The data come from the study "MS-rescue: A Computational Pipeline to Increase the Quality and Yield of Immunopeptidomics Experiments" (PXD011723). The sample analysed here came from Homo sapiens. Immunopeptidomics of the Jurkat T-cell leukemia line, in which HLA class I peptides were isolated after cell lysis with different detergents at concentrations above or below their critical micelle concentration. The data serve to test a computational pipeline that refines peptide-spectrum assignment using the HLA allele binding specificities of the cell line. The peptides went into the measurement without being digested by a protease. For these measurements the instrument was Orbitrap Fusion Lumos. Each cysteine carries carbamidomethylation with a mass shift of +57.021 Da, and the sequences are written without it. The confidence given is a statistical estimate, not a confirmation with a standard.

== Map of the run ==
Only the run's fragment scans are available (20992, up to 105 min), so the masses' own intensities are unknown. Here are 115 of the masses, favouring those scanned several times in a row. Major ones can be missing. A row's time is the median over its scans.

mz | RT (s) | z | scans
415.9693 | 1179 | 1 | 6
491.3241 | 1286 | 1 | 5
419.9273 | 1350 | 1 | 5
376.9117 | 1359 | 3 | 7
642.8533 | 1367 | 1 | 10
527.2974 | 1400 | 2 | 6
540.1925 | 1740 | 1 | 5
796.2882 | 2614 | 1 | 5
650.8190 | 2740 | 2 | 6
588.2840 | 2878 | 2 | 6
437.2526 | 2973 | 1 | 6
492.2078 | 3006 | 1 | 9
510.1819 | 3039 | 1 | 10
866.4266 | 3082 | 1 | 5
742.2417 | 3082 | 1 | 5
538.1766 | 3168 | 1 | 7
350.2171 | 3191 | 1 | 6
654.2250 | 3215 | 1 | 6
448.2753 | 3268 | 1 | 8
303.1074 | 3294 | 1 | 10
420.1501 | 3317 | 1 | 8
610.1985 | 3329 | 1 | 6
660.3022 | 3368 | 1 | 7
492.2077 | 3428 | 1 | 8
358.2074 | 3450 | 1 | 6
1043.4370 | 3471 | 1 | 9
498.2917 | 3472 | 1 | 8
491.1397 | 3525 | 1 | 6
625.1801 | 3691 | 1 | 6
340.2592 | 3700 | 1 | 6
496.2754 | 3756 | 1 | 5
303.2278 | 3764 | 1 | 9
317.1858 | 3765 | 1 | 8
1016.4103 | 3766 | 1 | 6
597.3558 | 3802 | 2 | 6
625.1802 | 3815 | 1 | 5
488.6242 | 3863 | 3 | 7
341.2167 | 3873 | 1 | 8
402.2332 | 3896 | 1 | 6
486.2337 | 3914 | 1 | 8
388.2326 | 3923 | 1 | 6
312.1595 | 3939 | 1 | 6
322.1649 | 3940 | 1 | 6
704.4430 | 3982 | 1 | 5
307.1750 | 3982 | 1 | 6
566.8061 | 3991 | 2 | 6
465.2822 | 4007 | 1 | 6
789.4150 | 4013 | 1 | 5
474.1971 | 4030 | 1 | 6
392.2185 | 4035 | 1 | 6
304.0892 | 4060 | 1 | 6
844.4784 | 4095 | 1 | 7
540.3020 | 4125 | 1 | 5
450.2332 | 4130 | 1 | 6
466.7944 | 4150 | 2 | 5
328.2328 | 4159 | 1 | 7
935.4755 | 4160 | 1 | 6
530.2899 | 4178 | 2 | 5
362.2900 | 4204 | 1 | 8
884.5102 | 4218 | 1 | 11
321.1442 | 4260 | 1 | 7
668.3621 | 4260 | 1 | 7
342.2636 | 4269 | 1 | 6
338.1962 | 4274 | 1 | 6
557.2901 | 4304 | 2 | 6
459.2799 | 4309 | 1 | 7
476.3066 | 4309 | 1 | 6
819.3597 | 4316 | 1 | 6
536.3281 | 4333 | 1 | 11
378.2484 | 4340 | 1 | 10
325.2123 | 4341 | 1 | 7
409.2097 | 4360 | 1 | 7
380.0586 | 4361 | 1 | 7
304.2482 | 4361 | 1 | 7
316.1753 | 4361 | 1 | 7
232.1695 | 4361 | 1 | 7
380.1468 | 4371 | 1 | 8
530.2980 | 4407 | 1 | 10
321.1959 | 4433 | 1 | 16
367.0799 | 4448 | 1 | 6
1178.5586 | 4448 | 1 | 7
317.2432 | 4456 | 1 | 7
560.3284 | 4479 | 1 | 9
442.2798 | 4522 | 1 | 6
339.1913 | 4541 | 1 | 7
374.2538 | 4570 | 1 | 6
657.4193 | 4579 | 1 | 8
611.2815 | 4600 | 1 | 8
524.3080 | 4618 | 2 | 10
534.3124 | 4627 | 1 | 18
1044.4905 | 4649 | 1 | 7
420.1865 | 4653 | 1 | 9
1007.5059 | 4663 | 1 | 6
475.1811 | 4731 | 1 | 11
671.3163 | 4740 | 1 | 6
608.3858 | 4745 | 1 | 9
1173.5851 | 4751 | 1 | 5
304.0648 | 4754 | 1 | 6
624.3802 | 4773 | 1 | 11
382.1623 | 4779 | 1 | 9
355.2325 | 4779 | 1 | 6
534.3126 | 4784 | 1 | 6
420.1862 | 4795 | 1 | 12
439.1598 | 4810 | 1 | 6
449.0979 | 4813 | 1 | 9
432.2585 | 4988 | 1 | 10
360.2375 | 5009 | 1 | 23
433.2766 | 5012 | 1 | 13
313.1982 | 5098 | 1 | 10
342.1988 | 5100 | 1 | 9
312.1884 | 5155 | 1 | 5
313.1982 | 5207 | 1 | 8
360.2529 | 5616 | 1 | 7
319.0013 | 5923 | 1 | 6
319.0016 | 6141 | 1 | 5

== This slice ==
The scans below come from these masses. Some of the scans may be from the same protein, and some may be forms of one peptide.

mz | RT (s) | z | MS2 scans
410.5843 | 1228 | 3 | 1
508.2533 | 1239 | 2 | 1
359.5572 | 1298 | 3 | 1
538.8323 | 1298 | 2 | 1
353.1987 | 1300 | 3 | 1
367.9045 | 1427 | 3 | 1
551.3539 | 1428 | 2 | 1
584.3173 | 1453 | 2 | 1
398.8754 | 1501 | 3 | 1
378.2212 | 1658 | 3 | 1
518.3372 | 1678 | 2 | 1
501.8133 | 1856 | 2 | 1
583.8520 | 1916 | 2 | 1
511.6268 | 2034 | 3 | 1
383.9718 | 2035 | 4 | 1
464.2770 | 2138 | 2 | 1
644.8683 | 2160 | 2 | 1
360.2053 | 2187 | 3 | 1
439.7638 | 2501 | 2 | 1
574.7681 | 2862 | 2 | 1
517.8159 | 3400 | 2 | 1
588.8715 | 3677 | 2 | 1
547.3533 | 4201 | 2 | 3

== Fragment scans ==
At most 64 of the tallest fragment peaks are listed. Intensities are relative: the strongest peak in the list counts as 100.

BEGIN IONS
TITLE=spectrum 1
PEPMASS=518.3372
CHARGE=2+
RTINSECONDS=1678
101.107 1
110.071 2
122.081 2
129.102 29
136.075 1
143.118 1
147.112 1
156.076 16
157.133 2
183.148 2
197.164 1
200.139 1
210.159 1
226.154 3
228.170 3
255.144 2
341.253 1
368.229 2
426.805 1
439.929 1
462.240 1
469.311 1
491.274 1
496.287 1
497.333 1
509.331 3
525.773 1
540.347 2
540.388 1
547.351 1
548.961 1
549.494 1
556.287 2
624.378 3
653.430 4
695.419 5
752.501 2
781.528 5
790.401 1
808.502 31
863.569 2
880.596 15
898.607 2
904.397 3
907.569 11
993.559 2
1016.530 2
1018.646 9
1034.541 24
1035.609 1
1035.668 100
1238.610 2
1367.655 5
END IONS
ID: KVLAKQLVH
How sure: firm, 99%
Protein: Charged multivesicular body protein 2b (CHMP2B, Q9UQN3)
Explained peaks: a1 = 101.11, H immonium = 110.07, y1 = 156.08, b2-H2O = 210.16, b2 = 228.17, y2 = 255.14, b3 = 341.25, y3 = 368.23, int KQLV = 469.31, y4 = 496.29, parent-H2O^2 = 509.33, b5 = 540.39, y5 = 624.38, y6 = 695.42, b7 = 781.53, y7 = 808.50, b8-NH3 = 863.57, b8 = 880.60, y8 = 907.57, parent = 1035.67

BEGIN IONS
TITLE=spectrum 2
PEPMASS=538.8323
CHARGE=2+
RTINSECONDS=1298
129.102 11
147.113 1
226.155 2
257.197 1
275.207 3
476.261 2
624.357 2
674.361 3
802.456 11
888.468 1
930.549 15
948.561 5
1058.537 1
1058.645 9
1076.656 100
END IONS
ID: RTAFPTKKK
How sure: firm, 99%
Protein: Deoxyribonuclease TATDN1 (TATDN1, Q6P1N9)
Explained peaks: y1-H2O = 129.10, y1 = 147.11, y2-H2O = 257.20, y2 = 275.21, b4 = 476.26, b6 = 674.36, b7 = 802.46, b8 = 930.55, parent = 1076.66

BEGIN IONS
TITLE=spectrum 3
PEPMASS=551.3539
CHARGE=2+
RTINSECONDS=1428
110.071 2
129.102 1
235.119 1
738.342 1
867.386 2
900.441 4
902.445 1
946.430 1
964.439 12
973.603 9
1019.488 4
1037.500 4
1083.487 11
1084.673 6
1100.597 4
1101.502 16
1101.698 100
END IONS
ID: RVHPRPLVK
How sure: tentative, 60%
Protein: Zinc finger protein 200 (ZNF200, P98182), if the peptide is right
Explained peaks: H immonium = 110.07, y1-H2O = 129.10, parent = 1101.70

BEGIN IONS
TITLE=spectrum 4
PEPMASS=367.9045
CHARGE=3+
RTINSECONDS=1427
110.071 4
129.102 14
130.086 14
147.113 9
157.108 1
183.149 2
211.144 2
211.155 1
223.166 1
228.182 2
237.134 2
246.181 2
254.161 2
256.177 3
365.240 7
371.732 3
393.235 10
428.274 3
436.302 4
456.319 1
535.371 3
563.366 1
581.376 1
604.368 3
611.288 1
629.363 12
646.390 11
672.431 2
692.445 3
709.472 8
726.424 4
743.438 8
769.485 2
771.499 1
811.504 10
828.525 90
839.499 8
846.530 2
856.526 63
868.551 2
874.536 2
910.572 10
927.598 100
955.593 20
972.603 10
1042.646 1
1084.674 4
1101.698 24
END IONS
ID: RVHPRPLVK
How sure: firm, 99%
Protein: Zinc finger protein 200 (ZNF200, P98182)
Explained peaks: H immonium = 110.07, y1-H2O = 129.10, y1-NH3 = 130.09, y1 = 147.11, a2 = 228.18, b4-NH3^2 = 237.13, y2 = 246.18, b2 = 256.18, a3 = 365.24, b3 = 393.24, y4 = 456.32, int PRPLV = 563.37, b5-NH3 = 629.36, b5 = 646.39, y6-NH3 = 692.45, y6 = 709.47, b6 = 743.44, a7 = 828.53, b7-NH3 = 839.50, y7 = 846.53, b7 = 856.53, a8 = 927.60, b8 = 955.59, parent = 1101.70

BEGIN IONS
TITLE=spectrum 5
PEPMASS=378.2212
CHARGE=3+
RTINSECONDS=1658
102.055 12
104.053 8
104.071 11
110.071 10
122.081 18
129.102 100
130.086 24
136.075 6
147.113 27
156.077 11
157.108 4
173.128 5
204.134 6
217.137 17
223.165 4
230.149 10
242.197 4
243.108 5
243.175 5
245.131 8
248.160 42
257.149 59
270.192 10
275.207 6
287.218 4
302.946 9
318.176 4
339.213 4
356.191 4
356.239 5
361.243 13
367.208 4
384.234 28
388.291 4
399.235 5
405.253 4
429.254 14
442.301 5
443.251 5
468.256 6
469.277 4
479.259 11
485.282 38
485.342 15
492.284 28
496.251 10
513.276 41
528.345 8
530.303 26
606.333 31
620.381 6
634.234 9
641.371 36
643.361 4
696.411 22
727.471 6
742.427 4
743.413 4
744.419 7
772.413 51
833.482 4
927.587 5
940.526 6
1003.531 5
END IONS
ID: RLNEKMITK
How sure: firm, 99%
Protein: Ankyrin repeat domain-containing protein 18A (ANKRD18A, Q8IVF6)
Explained peaks: E immonium = 102.06, M immonium = 104.05, y1-H2O = 129.10, y1-NH3 = 130.09, y1 = 147.11, y2-H2O = 230.15, a2 = 242.20, y2 = 248.16, b2 = 270.19, a3 = 356.24, y3 = 361.24, b3-NH3 = 367.21, b3 = 384.23, b7^2 = 443.25, a4 = 485.28, y4 = 492.28, b4-NH3 = 496.25, b4 = 513.28, y5 = 620.38, b5 = 641.37, a6 = 744.42, b6 = 772.41

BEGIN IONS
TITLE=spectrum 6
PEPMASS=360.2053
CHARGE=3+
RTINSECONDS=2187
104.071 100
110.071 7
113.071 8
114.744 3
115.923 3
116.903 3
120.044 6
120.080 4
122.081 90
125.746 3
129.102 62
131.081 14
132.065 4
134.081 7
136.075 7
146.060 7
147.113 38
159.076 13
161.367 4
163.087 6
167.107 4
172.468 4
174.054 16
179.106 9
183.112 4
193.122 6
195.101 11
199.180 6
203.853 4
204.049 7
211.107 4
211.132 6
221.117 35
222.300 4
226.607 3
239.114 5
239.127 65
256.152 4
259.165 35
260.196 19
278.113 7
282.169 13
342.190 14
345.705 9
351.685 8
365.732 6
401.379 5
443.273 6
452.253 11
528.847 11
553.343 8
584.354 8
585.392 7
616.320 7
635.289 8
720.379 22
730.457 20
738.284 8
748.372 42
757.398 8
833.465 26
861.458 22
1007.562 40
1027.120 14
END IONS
ID: not identified

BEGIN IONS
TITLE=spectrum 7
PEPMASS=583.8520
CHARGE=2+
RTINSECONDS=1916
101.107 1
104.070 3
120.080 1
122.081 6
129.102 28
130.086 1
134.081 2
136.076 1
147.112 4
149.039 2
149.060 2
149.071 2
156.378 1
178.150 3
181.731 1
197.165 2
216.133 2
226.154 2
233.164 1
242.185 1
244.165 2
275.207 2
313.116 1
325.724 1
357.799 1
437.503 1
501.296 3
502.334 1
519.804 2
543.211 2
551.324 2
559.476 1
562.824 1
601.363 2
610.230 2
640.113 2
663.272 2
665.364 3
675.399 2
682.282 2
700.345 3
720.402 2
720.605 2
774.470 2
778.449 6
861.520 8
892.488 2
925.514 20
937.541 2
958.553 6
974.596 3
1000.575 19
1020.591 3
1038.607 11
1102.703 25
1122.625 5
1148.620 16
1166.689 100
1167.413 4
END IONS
ID: KLFIGM[+15.9949]VSKK
How sure: firm, 99%
Protein: CUGBP Elav-like family member 2 (CELF2, O95319)
Explained peaks: a1 = 101.11, F immonium = 120.08, y1-H2O = 129.10, y1-NH3 = 130.09, y1 = 147.11, b2 = 242.19, y2 = 275.21, b4 = 502.33, y9^2 = 519.80, y6-CH4SO = 601.36, y6 = 665.36, y7 = 778.45, y8-CH4SO = 861.52, b8 = 892.49, y8 = 925.51, y9-CH4SO = 974.60, b9 = 1020.59, y9 = 1038.61, parent = 1166.69

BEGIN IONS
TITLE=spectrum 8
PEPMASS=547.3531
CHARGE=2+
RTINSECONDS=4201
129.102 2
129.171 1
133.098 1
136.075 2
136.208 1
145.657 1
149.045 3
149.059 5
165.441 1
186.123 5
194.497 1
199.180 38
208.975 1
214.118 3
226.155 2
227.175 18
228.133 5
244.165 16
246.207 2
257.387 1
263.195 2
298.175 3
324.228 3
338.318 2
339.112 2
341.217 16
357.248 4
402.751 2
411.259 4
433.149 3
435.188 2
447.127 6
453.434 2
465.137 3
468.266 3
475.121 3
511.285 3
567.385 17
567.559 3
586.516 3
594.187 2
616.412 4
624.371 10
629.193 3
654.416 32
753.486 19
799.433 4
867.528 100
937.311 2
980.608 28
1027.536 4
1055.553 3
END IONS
ID: unknown

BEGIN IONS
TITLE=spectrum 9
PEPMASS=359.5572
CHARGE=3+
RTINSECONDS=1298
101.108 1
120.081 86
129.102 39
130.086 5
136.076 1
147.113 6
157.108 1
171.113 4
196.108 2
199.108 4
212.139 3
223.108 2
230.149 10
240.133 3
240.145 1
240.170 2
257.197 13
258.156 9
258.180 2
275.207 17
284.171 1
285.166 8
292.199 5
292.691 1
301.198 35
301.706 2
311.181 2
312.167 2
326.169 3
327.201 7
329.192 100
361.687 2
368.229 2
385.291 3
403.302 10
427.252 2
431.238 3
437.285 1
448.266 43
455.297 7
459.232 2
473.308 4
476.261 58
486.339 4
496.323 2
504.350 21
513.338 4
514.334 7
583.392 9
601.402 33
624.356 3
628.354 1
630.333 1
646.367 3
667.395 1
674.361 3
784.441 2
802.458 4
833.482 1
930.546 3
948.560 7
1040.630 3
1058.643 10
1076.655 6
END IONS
Same neutral mass as scan 2, in a different charge state and at about the same time. The peaks in common include scan 2's b4, b6, b7, b8, y1 and y2.
ID: RTAFPTKKK
How sure: firm, 99%
Protein: Deoxyribonuclease TATDN1 (TATDN1, Q6P1N9)
Explained peaks: K immonium = 101.11, F immonium = 120.08, y1-H2O = 129.10, y1-NH3 = 130.09, y1 = 147.11, int PT-CO = 171.11, int PT = 199.11, int TK-H2O = 212.14, int TK = 230.15, b2-H2O = 240.15, y2-H2O = 257.20, b2 = 258.16, y2-NH3 = 258.18, y2 = 275.21, y5-H2O^2 = 292.20, y5-NH3^2 = 292.69, a3 = 301.20, b3-H2O = 311.18, b3-NH3 = 312.17, int PTK = 327.20, b3 = 329.19, y3-H2O = 385.29, y3 = 403.30, a4 = 448.27, int PTKK = 455.30, b4-NH3 = 459.23, b4 = 476.26, y4-H2O = 486.34, y4 = 504.35, y5-H2O = 583.39, y5 = 601.40, a6 = 646.37, b6 = 674.36, b7-H2O = 784.44, b7 = 802.46, b8 = 930.55, parent = 1076.66

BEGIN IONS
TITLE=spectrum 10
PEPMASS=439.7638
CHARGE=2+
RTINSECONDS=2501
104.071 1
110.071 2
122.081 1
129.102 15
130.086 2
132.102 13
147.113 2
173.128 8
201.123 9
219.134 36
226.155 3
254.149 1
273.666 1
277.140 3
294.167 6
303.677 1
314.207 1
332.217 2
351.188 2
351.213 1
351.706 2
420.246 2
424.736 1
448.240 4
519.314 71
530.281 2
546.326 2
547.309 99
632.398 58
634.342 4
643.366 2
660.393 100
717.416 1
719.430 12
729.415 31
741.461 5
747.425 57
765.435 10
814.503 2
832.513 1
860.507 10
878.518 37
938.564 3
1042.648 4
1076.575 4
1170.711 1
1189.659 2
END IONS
ID: HRGPVLSL
How sure: firm, 99%
Protein: TAF5-like RNA polymerase II p300/CBP-associated factor-associated factor 65 kDa subunit 5L (TAF5L, O75529)
Explained peaks: H immonium = 110.07, y1 = 132.10, y2-H2O = 201.12, y2 = 219.13, int GPV = 254.15, b2-NH3 = 277.14, b2 = 294.17, y3-H2O = 314.21, y3 = 332.22, b3 = 351.19, a4 = 420.25, b4 = 448.24, a5 = 519.31, b5-NH3 = 530.28, b5 = 547.31, a6 = 632.40, b6-NH3 = 643.37, b6 = 660.39, a7 = 719.43, b7-H2O = 729.42, y7 = 741.46, b7 = 747.43, parent = 878.52

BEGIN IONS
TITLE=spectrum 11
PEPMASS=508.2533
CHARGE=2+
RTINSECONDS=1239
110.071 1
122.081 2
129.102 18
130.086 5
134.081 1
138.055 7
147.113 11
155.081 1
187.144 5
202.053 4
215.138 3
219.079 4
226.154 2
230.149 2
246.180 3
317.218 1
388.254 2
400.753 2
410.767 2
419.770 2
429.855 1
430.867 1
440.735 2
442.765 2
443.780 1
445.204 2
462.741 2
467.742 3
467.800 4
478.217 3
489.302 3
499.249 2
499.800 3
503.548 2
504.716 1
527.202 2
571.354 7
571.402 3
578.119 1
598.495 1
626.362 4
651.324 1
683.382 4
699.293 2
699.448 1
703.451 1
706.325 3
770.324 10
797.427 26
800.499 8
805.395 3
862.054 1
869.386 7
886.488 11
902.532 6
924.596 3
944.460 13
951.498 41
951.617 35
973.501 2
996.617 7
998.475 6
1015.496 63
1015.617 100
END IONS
ID: AM[+15.9949]NGHTAAVK
How sure: firm, 99%
Protein: Ankyrin repeat domain-containing protein 17 (ANKRD17, O75179)
Explained peaks: H immonium = 110.07, y1-H2O = 129.10, y1-NH3 = 130.09, y1 = 147.11, b2-CH4SO = 155.08, b2 = 219.08, y2 = 246.18, y3 = 317.22, y4 = 388.25, y5 = 489.30, parent-H2O^2 = 499.25, b5 = 527.20, y6 = 626.36, y7 = 683.38, b7 = 699.29, b8-CH4SO = 706.33, b8 = 770.32, y8 = 797.43, b9-CH4SO = 805.40, b9 = 869.39, y9 = 944.46, parent = 1015.50

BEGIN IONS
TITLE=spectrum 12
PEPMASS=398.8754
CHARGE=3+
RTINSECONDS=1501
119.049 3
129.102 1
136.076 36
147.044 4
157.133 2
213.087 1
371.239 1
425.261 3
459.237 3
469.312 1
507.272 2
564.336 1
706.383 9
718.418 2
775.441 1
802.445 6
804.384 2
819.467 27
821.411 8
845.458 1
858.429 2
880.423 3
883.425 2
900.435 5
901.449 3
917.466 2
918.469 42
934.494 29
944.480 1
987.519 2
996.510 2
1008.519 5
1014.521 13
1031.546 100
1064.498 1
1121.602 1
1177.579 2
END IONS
ID: YPDTHRHRL
How sure: firm, 99%
Protein: Catalase (CAT, P04040)
Explained peaks: Y immonium = 136.08, int PD = 213.09, y3 = 425.26, y7-NH3^2 = 459.24, y8-H2O^2 = 507.27, y4-NH3 = 564.34, y5 = 718.42, y6-NH3 = 802.45, y6 = 819.47, y7-NH3 = 917.47, y7 = 934.49, y8-NH3 = 1014.52, y8 = 1031.55

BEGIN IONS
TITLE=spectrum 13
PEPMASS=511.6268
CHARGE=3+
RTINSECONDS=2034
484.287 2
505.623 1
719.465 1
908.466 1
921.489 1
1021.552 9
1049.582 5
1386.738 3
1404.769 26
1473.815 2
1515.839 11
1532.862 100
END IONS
ID: RVLDTNDRFLRK
How sure: good, 90%
Protein: C-1-tetrahydrofolate synthase, cytoplasmic (MTHFD1, P11586) (or a close relative)
Explained peaks: b4 = 484.29, parent-H2O^3 = 505.62, y5 = 719.47, y8 = 1049.58, b11 = 1386.74, parent = 1532.86

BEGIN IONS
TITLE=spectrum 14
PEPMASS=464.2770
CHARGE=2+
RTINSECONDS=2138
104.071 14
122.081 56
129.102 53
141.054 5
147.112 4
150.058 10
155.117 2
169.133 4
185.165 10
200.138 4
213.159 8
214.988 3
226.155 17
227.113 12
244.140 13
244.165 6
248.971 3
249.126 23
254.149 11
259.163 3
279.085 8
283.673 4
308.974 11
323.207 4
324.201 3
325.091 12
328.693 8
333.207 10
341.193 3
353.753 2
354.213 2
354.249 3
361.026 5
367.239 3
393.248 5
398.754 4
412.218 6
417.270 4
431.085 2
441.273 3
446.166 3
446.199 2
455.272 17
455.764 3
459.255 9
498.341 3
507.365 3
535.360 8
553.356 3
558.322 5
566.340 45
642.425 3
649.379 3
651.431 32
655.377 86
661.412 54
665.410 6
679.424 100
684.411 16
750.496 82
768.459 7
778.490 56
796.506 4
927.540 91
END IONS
ID: SRPPKLVM
How sure: good, 95%
Protein: Histone-lysine N-methyltransferase 2C (KMT2C, Q8NEZ4)
Explained peaks: y1 = 150.06, b2-NH3 = 227.11, b2 = 244.14, y2 = 249.13, b5^2 = 283.67, int PPK = 323.21, b3 = 341.19, parent-H2O^2 = 455.27, parent-NH3^2 = 455.76, int PPKLV = 535.36, b5 = 566.34, a6 = 651.43, b6-H2O = 661.41, b6 = 679.42, y6 = 684.41, a7 = 750.50, b7 = 778.49, parent = 927.54

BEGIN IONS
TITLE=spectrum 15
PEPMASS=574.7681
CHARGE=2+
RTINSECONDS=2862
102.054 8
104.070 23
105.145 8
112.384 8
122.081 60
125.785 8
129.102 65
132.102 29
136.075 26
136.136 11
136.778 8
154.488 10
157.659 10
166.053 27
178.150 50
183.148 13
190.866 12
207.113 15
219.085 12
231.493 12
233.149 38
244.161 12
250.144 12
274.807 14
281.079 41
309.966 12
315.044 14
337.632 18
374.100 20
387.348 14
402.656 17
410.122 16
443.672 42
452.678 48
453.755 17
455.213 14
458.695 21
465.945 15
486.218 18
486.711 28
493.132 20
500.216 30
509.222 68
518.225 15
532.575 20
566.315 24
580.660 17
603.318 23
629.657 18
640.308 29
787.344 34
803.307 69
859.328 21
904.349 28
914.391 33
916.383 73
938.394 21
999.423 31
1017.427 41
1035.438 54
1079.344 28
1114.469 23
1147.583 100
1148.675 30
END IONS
ID: LPYHEM[+15.9949]ETL
How sure: firm, 99%
Protein: T-cell surface protein tactile (CD96, P40200)
Explained peaks: E immonium = 102.05, y1 = 132.10, Y immonium = 136.08, a2 = 183.15, y2 = 233.15, b7^2 = 458.70, b8-H2O^2 = 500.22, y4 = 509.22, y8^2 = 518.23, b5 = 640.31, b6 = 787.34, b7 = 916.38, y7 = 938.39, b8-H2O = 999.42, b8 = 1017.43, y8 = 1035.44

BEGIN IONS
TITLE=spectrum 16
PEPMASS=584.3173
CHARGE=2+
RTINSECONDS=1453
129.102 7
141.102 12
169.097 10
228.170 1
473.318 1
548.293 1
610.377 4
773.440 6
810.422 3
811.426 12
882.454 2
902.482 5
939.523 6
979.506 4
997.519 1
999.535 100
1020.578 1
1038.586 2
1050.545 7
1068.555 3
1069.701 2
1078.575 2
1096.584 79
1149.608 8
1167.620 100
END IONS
ID: APPEYHRKAV
How sure: firm, 99%
Protein: Mortality factor 4-like protein 1 (MORF4L1, Q9UBU8)
Explained peaks: a2 = 141.10, b2 = 169.10, y4 = 473.32, y5 = 610.38, y6 = 773.44, y7 = 902.48, b8 = 979.51, y8 = 999.54, b9 = 1050.55, y9-H2O = 1078.58, y9 = 1096.58, parent = 1167.62

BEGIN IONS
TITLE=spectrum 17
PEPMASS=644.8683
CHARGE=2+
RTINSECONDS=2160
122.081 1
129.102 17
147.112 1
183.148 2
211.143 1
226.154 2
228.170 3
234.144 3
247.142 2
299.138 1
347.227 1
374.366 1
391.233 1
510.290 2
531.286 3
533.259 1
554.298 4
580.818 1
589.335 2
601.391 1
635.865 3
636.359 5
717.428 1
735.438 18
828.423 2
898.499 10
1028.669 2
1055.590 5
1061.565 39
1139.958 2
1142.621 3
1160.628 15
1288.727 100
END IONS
ID: KVYYPKYLSK
How sure: firm, 99%
Protein: Motile sperm domain-containing protein 2 (MOSPD2, Q8NHP6)
Explained peaks: y1-H2O = 129.10, y1 = 147.11, b2-NH3 = 211.14, int PK = 226.15, b2 = 228.17, y2 = 234.14, y3 = 347.23, b3 = 391.23, y4 = 510.29, y8^2 = 531.29, b4 = 554.30, y9^2 = 580.82, int PKYLS = 589.34, parent-H2O^2 = 635.87, parent-NH3^2 = 636.36, y6-H2O = 717.43, y6 = 735.44, y7 = 898.50, b8 = 1055.59, y8 = 1061.57, b9 = 1142.62, y9 = 1160.63, parent = 1288.73

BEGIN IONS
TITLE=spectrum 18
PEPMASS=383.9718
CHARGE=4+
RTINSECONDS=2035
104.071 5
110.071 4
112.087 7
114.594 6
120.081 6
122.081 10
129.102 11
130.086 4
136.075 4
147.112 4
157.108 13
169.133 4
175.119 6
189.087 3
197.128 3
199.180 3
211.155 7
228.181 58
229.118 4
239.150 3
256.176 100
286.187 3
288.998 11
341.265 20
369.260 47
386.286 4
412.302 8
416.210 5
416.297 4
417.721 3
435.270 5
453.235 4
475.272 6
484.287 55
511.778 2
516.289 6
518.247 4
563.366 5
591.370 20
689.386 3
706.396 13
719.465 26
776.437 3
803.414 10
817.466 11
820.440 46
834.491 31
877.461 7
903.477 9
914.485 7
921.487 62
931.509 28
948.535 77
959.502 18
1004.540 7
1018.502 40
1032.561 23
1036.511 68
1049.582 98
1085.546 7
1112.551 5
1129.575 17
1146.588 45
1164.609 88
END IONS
Same neutral mass as scan 13, at another charge and at about the same time. Recurring here: that scan's b4, y5 and y8.
ID: RVLDTNDRFLRK
How sure: firm, 99%
Protein: C-1-tetrahydrofolate synthase, cytoplasmic (MTHFD1, P11586) (or a close relative)
Explained peaks: R-NH3 immonium = 112.09, b2-NH3^2 = 120.08, y1-H2O = 129.10, y1-NH3 = 130.09, y1 = 147.11, a2 = 228.18, int LD = 229.12, b2-NH3 = 239.15, b2 = 256.18, y2-NH3 = 286.19, a3 = 341.27, b3 = 369.26, y3 = 416.30, b4 = 484.29, y8-H2O^2 = 516.29, y4 = 563.37, y5 = 719.47, y6-NH3 = 817.47, y6 = 834.49, y7-NH3 = 931.51, y7 = 948.54, y8-NH3 = 1032.56, y8 = 1049.58, y9-H2O = 1146.59, y9 = 1164.61

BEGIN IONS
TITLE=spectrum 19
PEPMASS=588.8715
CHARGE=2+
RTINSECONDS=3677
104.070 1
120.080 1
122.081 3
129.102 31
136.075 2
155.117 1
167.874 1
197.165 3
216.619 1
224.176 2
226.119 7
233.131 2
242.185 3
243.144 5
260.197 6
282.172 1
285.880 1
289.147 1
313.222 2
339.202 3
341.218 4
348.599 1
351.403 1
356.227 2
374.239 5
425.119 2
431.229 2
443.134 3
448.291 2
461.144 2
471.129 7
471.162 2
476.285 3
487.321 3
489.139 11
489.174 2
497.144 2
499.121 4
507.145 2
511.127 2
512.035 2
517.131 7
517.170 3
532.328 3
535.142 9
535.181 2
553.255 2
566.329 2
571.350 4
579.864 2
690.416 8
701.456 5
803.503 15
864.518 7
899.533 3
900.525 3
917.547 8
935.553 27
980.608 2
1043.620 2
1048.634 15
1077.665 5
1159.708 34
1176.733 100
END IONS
ID: KLAYTLLNKL
How sure: firm, 99%
Protein: Disco-interacting protein 2 homolog B (DIP2B, Q9P265) (or a close relative)
Explained peaks: Y immonium = 136.08, b2-H2O = 224.18, b2 = 242.19, y2 = 260.20, b3 = 313.22, int LLN = 341.22, y3-H2O = 356.23, y3 = 374.24, a4 = 448.29, b4 = 476.29, y4 = 487.32, parent-H2O^2 = 579.86, b6 = 690.42, y6 = 701.46, b7 = 803.50, y7 = 864.52, b8-H2O = 899.53, b8-NH3 = 900.53, b8 = 917.55, y8 = 935.55, y9 = 1048.63, parent = 1176.73

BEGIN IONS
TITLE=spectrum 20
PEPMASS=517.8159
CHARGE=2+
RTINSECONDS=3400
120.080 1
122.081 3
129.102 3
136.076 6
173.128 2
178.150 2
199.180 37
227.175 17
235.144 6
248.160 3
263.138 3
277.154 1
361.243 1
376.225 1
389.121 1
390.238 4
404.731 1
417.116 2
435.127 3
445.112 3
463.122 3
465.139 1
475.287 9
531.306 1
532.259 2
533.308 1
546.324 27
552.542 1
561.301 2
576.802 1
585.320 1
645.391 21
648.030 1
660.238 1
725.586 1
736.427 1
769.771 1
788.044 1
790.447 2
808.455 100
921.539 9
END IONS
ID: LIYVAGGLTK
How sure: firm, 99%
Protein: Kelch-like protein 24 (KLHL24, Q6TFL4)
Explained peaks: y1-H2O = 129.10, Y immonium = 136.08, a2 = 199.18, b2 = 227.18, int YV-CO = 235.14, y2 = 248.16, int YV = 263.14, int IY = 277.15, y3 = 361.24, int IYV = 376.23, b3 = 390.24, y8^2 = 404.73, y5 = 475.29, y6 = 546.32, y7 = 645.39, y8-H2O = 790.45, y8 = 808.46, y9 = 921.54

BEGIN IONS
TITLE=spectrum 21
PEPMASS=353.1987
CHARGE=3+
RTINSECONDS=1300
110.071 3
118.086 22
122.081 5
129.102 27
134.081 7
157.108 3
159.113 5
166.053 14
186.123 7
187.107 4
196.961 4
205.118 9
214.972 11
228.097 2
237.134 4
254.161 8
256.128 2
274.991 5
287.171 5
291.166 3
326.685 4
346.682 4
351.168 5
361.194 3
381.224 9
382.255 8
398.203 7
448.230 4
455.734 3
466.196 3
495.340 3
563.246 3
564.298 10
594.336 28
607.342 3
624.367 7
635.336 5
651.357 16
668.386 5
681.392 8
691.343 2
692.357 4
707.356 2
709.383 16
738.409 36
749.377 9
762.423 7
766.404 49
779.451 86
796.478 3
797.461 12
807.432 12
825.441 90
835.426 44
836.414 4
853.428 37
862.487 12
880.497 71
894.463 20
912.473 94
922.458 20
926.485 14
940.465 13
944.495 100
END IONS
ID: IPRKPDGKM[+15.9949]
How sure: good, 90%
Protein: RNA-binding protein 28 (RBM28, Q9NW13)
Explained peaks: y1 = 166.05, y3-CH4SO = 287.17, y3 = 351.17, y4 = 466.20, b4 = 495.34, y5 = 563.25, y6 = 691.34, y8-CH4SO = 880.50, y8-H2O = 926.49, y8 = 944.50

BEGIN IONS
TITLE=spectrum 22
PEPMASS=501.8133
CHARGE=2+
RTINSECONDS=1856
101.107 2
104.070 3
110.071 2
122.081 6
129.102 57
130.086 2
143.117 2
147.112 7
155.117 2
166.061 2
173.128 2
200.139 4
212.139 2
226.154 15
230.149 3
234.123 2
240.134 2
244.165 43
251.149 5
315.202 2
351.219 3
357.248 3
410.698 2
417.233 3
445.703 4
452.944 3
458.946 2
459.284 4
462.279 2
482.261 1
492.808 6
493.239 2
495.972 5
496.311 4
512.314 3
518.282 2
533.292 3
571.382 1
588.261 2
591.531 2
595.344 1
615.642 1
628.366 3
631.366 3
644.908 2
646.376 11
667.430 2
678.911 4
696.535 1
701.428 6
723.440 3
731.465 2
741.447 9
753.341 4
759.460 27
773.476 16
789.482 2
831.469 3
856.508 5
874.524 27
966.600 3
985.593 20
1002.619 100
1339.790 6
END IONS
ID: KTTTTIIPK
How sure: firm, 99%
Protein: RNA exonuclease 1 homolog (REXO1, Q8N1G1)
Explained peaks: a1 = 101.11, y1-H2O = 129.10, y1-NH3 = 130.09, y1 = 147.11, b2-H2O = 212.14, y2-H2O = 226.15, b2 = 230.15, y2 = 244.17, y3 = 357.25, int TTTI = 417.23, parent-H2O^2 = 492.81, b5 = 533.29, y5 = 571.38, b6-H2O = 628.37, b6 = 646.38, a7 = 731.47, b7-H2O = 741.45, b7 = 759.46, y7 = 773.48, b8 = 856.51, y8 = 874.52, parent = 1002.62

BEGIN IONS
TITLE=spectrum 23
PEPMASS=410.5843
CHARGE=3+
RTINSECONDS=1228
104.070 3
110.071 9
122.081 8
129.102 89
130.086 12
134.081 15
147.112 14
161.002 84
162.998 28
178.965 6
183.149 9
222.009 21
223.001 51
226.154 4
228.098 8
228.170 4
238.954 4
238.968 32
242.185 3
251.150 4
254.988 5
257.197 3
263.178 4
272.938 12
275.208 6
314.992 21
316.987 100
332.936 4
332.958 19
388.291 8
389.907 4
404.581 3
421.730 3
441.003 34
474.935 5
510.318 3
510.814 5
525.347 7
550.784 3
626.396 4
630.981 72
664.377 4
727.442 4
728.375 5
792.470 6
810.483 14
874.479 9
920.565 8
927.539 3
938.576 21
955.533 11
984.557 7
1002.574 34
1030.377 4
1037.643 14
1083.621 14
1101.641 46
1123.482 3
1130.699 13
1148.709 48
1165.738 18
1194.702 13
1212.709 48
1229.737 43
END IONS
ID: KVKM[+15.9949]TTHLKK
How sure: firm, 99%
Protein: Small ubiquitin-related modifier 1 (SUMO1, P63165)
Explained peaks: H immonium = 110.07, y1-H2O = 129.10, y1-NH3 = 130.09, y1 = 147.11, b2 = 228.17, y2-H2O = 257.20, y4^2 = 263.18, y2 = 275.21, y3 = 388.29, parent-H2O^3 = 404.58, b7^2 = 421.73, y4 = 525.35, y5 = 626.40, y6 = 727.44, y7-CH4SO = 810.48, y7 = 874.48, a8 = 927.54, y8-CH4SO = 938.58, b8 = 955.53, y8-H2O = 984.56, y8 = 1002.57, y9-CH4SO = 1037.64, b9 = 1083.62, y9 = 1101.64, parent = 1229.74

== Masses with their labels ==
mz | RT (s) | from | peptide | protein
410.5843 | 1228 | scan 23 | KVKM[+15.9949]TTHLKK | SUMO1
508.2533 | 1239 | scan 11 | AM[+15.9949]NGHTAAVK | ANKRD17
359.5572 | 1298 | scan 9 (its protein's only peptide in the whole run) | RTAFPTKKK | TATDN1 (rests on one peptide)
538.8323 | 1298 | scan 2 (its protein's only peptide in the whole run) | RTAFPTKKK | TATDN1 (rests on one peptide)
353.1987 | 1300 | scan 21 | IPRKPDGKM[+15.9949] | RBM28
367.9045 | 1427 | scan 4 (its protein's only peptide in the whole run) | RVHPRPLVK | ZNF200 (rests on one peptide)
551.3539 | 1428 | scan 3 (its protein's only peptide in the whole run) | RVHPRPLVK (uncertain) | ZNF200, if the peptide is right (rests on one peptide)
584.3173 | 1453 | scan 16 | APPEYHRKAV | MORF4L1
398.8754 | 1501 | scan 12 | YPDTHRHRL | CAT
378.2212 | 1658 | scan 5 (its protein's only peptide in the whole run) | RLNEKMITK | ANKRD18A (rests on one peptide)
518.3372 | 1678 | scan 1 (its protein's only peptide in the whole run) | KVLAKQLVH | CHMP2B (rests on one peptide)
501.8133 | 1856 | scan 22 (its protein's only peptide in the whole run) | KTTTTIIPK | REXO1 (rests on one peptide)
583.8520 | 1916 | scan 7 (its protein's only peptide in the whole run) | KLFIGM[+15.9949]VSKK | CELF2 (rests on one peptide)
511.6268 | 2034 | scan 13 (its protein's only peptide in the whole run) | RVLDTNDRFLRK | MTHFD1 (or a close relative) (rests on one peptide)
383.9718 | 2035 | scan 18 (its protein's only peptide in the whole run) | RVLDTNDRFLRK | MTHFD1 (or a close relative) (rests on one peptide)
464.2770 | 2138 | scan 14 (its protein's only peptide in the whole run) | SRPPKLVM | KMT2C (rests on one peptide)
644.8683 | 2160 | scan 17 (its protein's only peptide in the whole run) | KVYYPKYLSK | MOSPD2 (rests on one peptide)
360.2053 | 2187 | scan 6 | no label | -
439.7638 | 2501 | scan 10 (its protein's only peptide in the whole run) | HRGPVLSL | TAF5L (rests on one peptide)
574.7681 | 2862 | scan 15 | LPYHEM[+15.9949]ETL | CD96
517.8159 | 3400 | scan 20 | LIYVAGGLTK | KLHL24
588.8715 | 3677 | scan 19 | KLAYTLLNKL | DIP2B (or a close relative)
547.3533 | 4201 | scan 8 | no label | -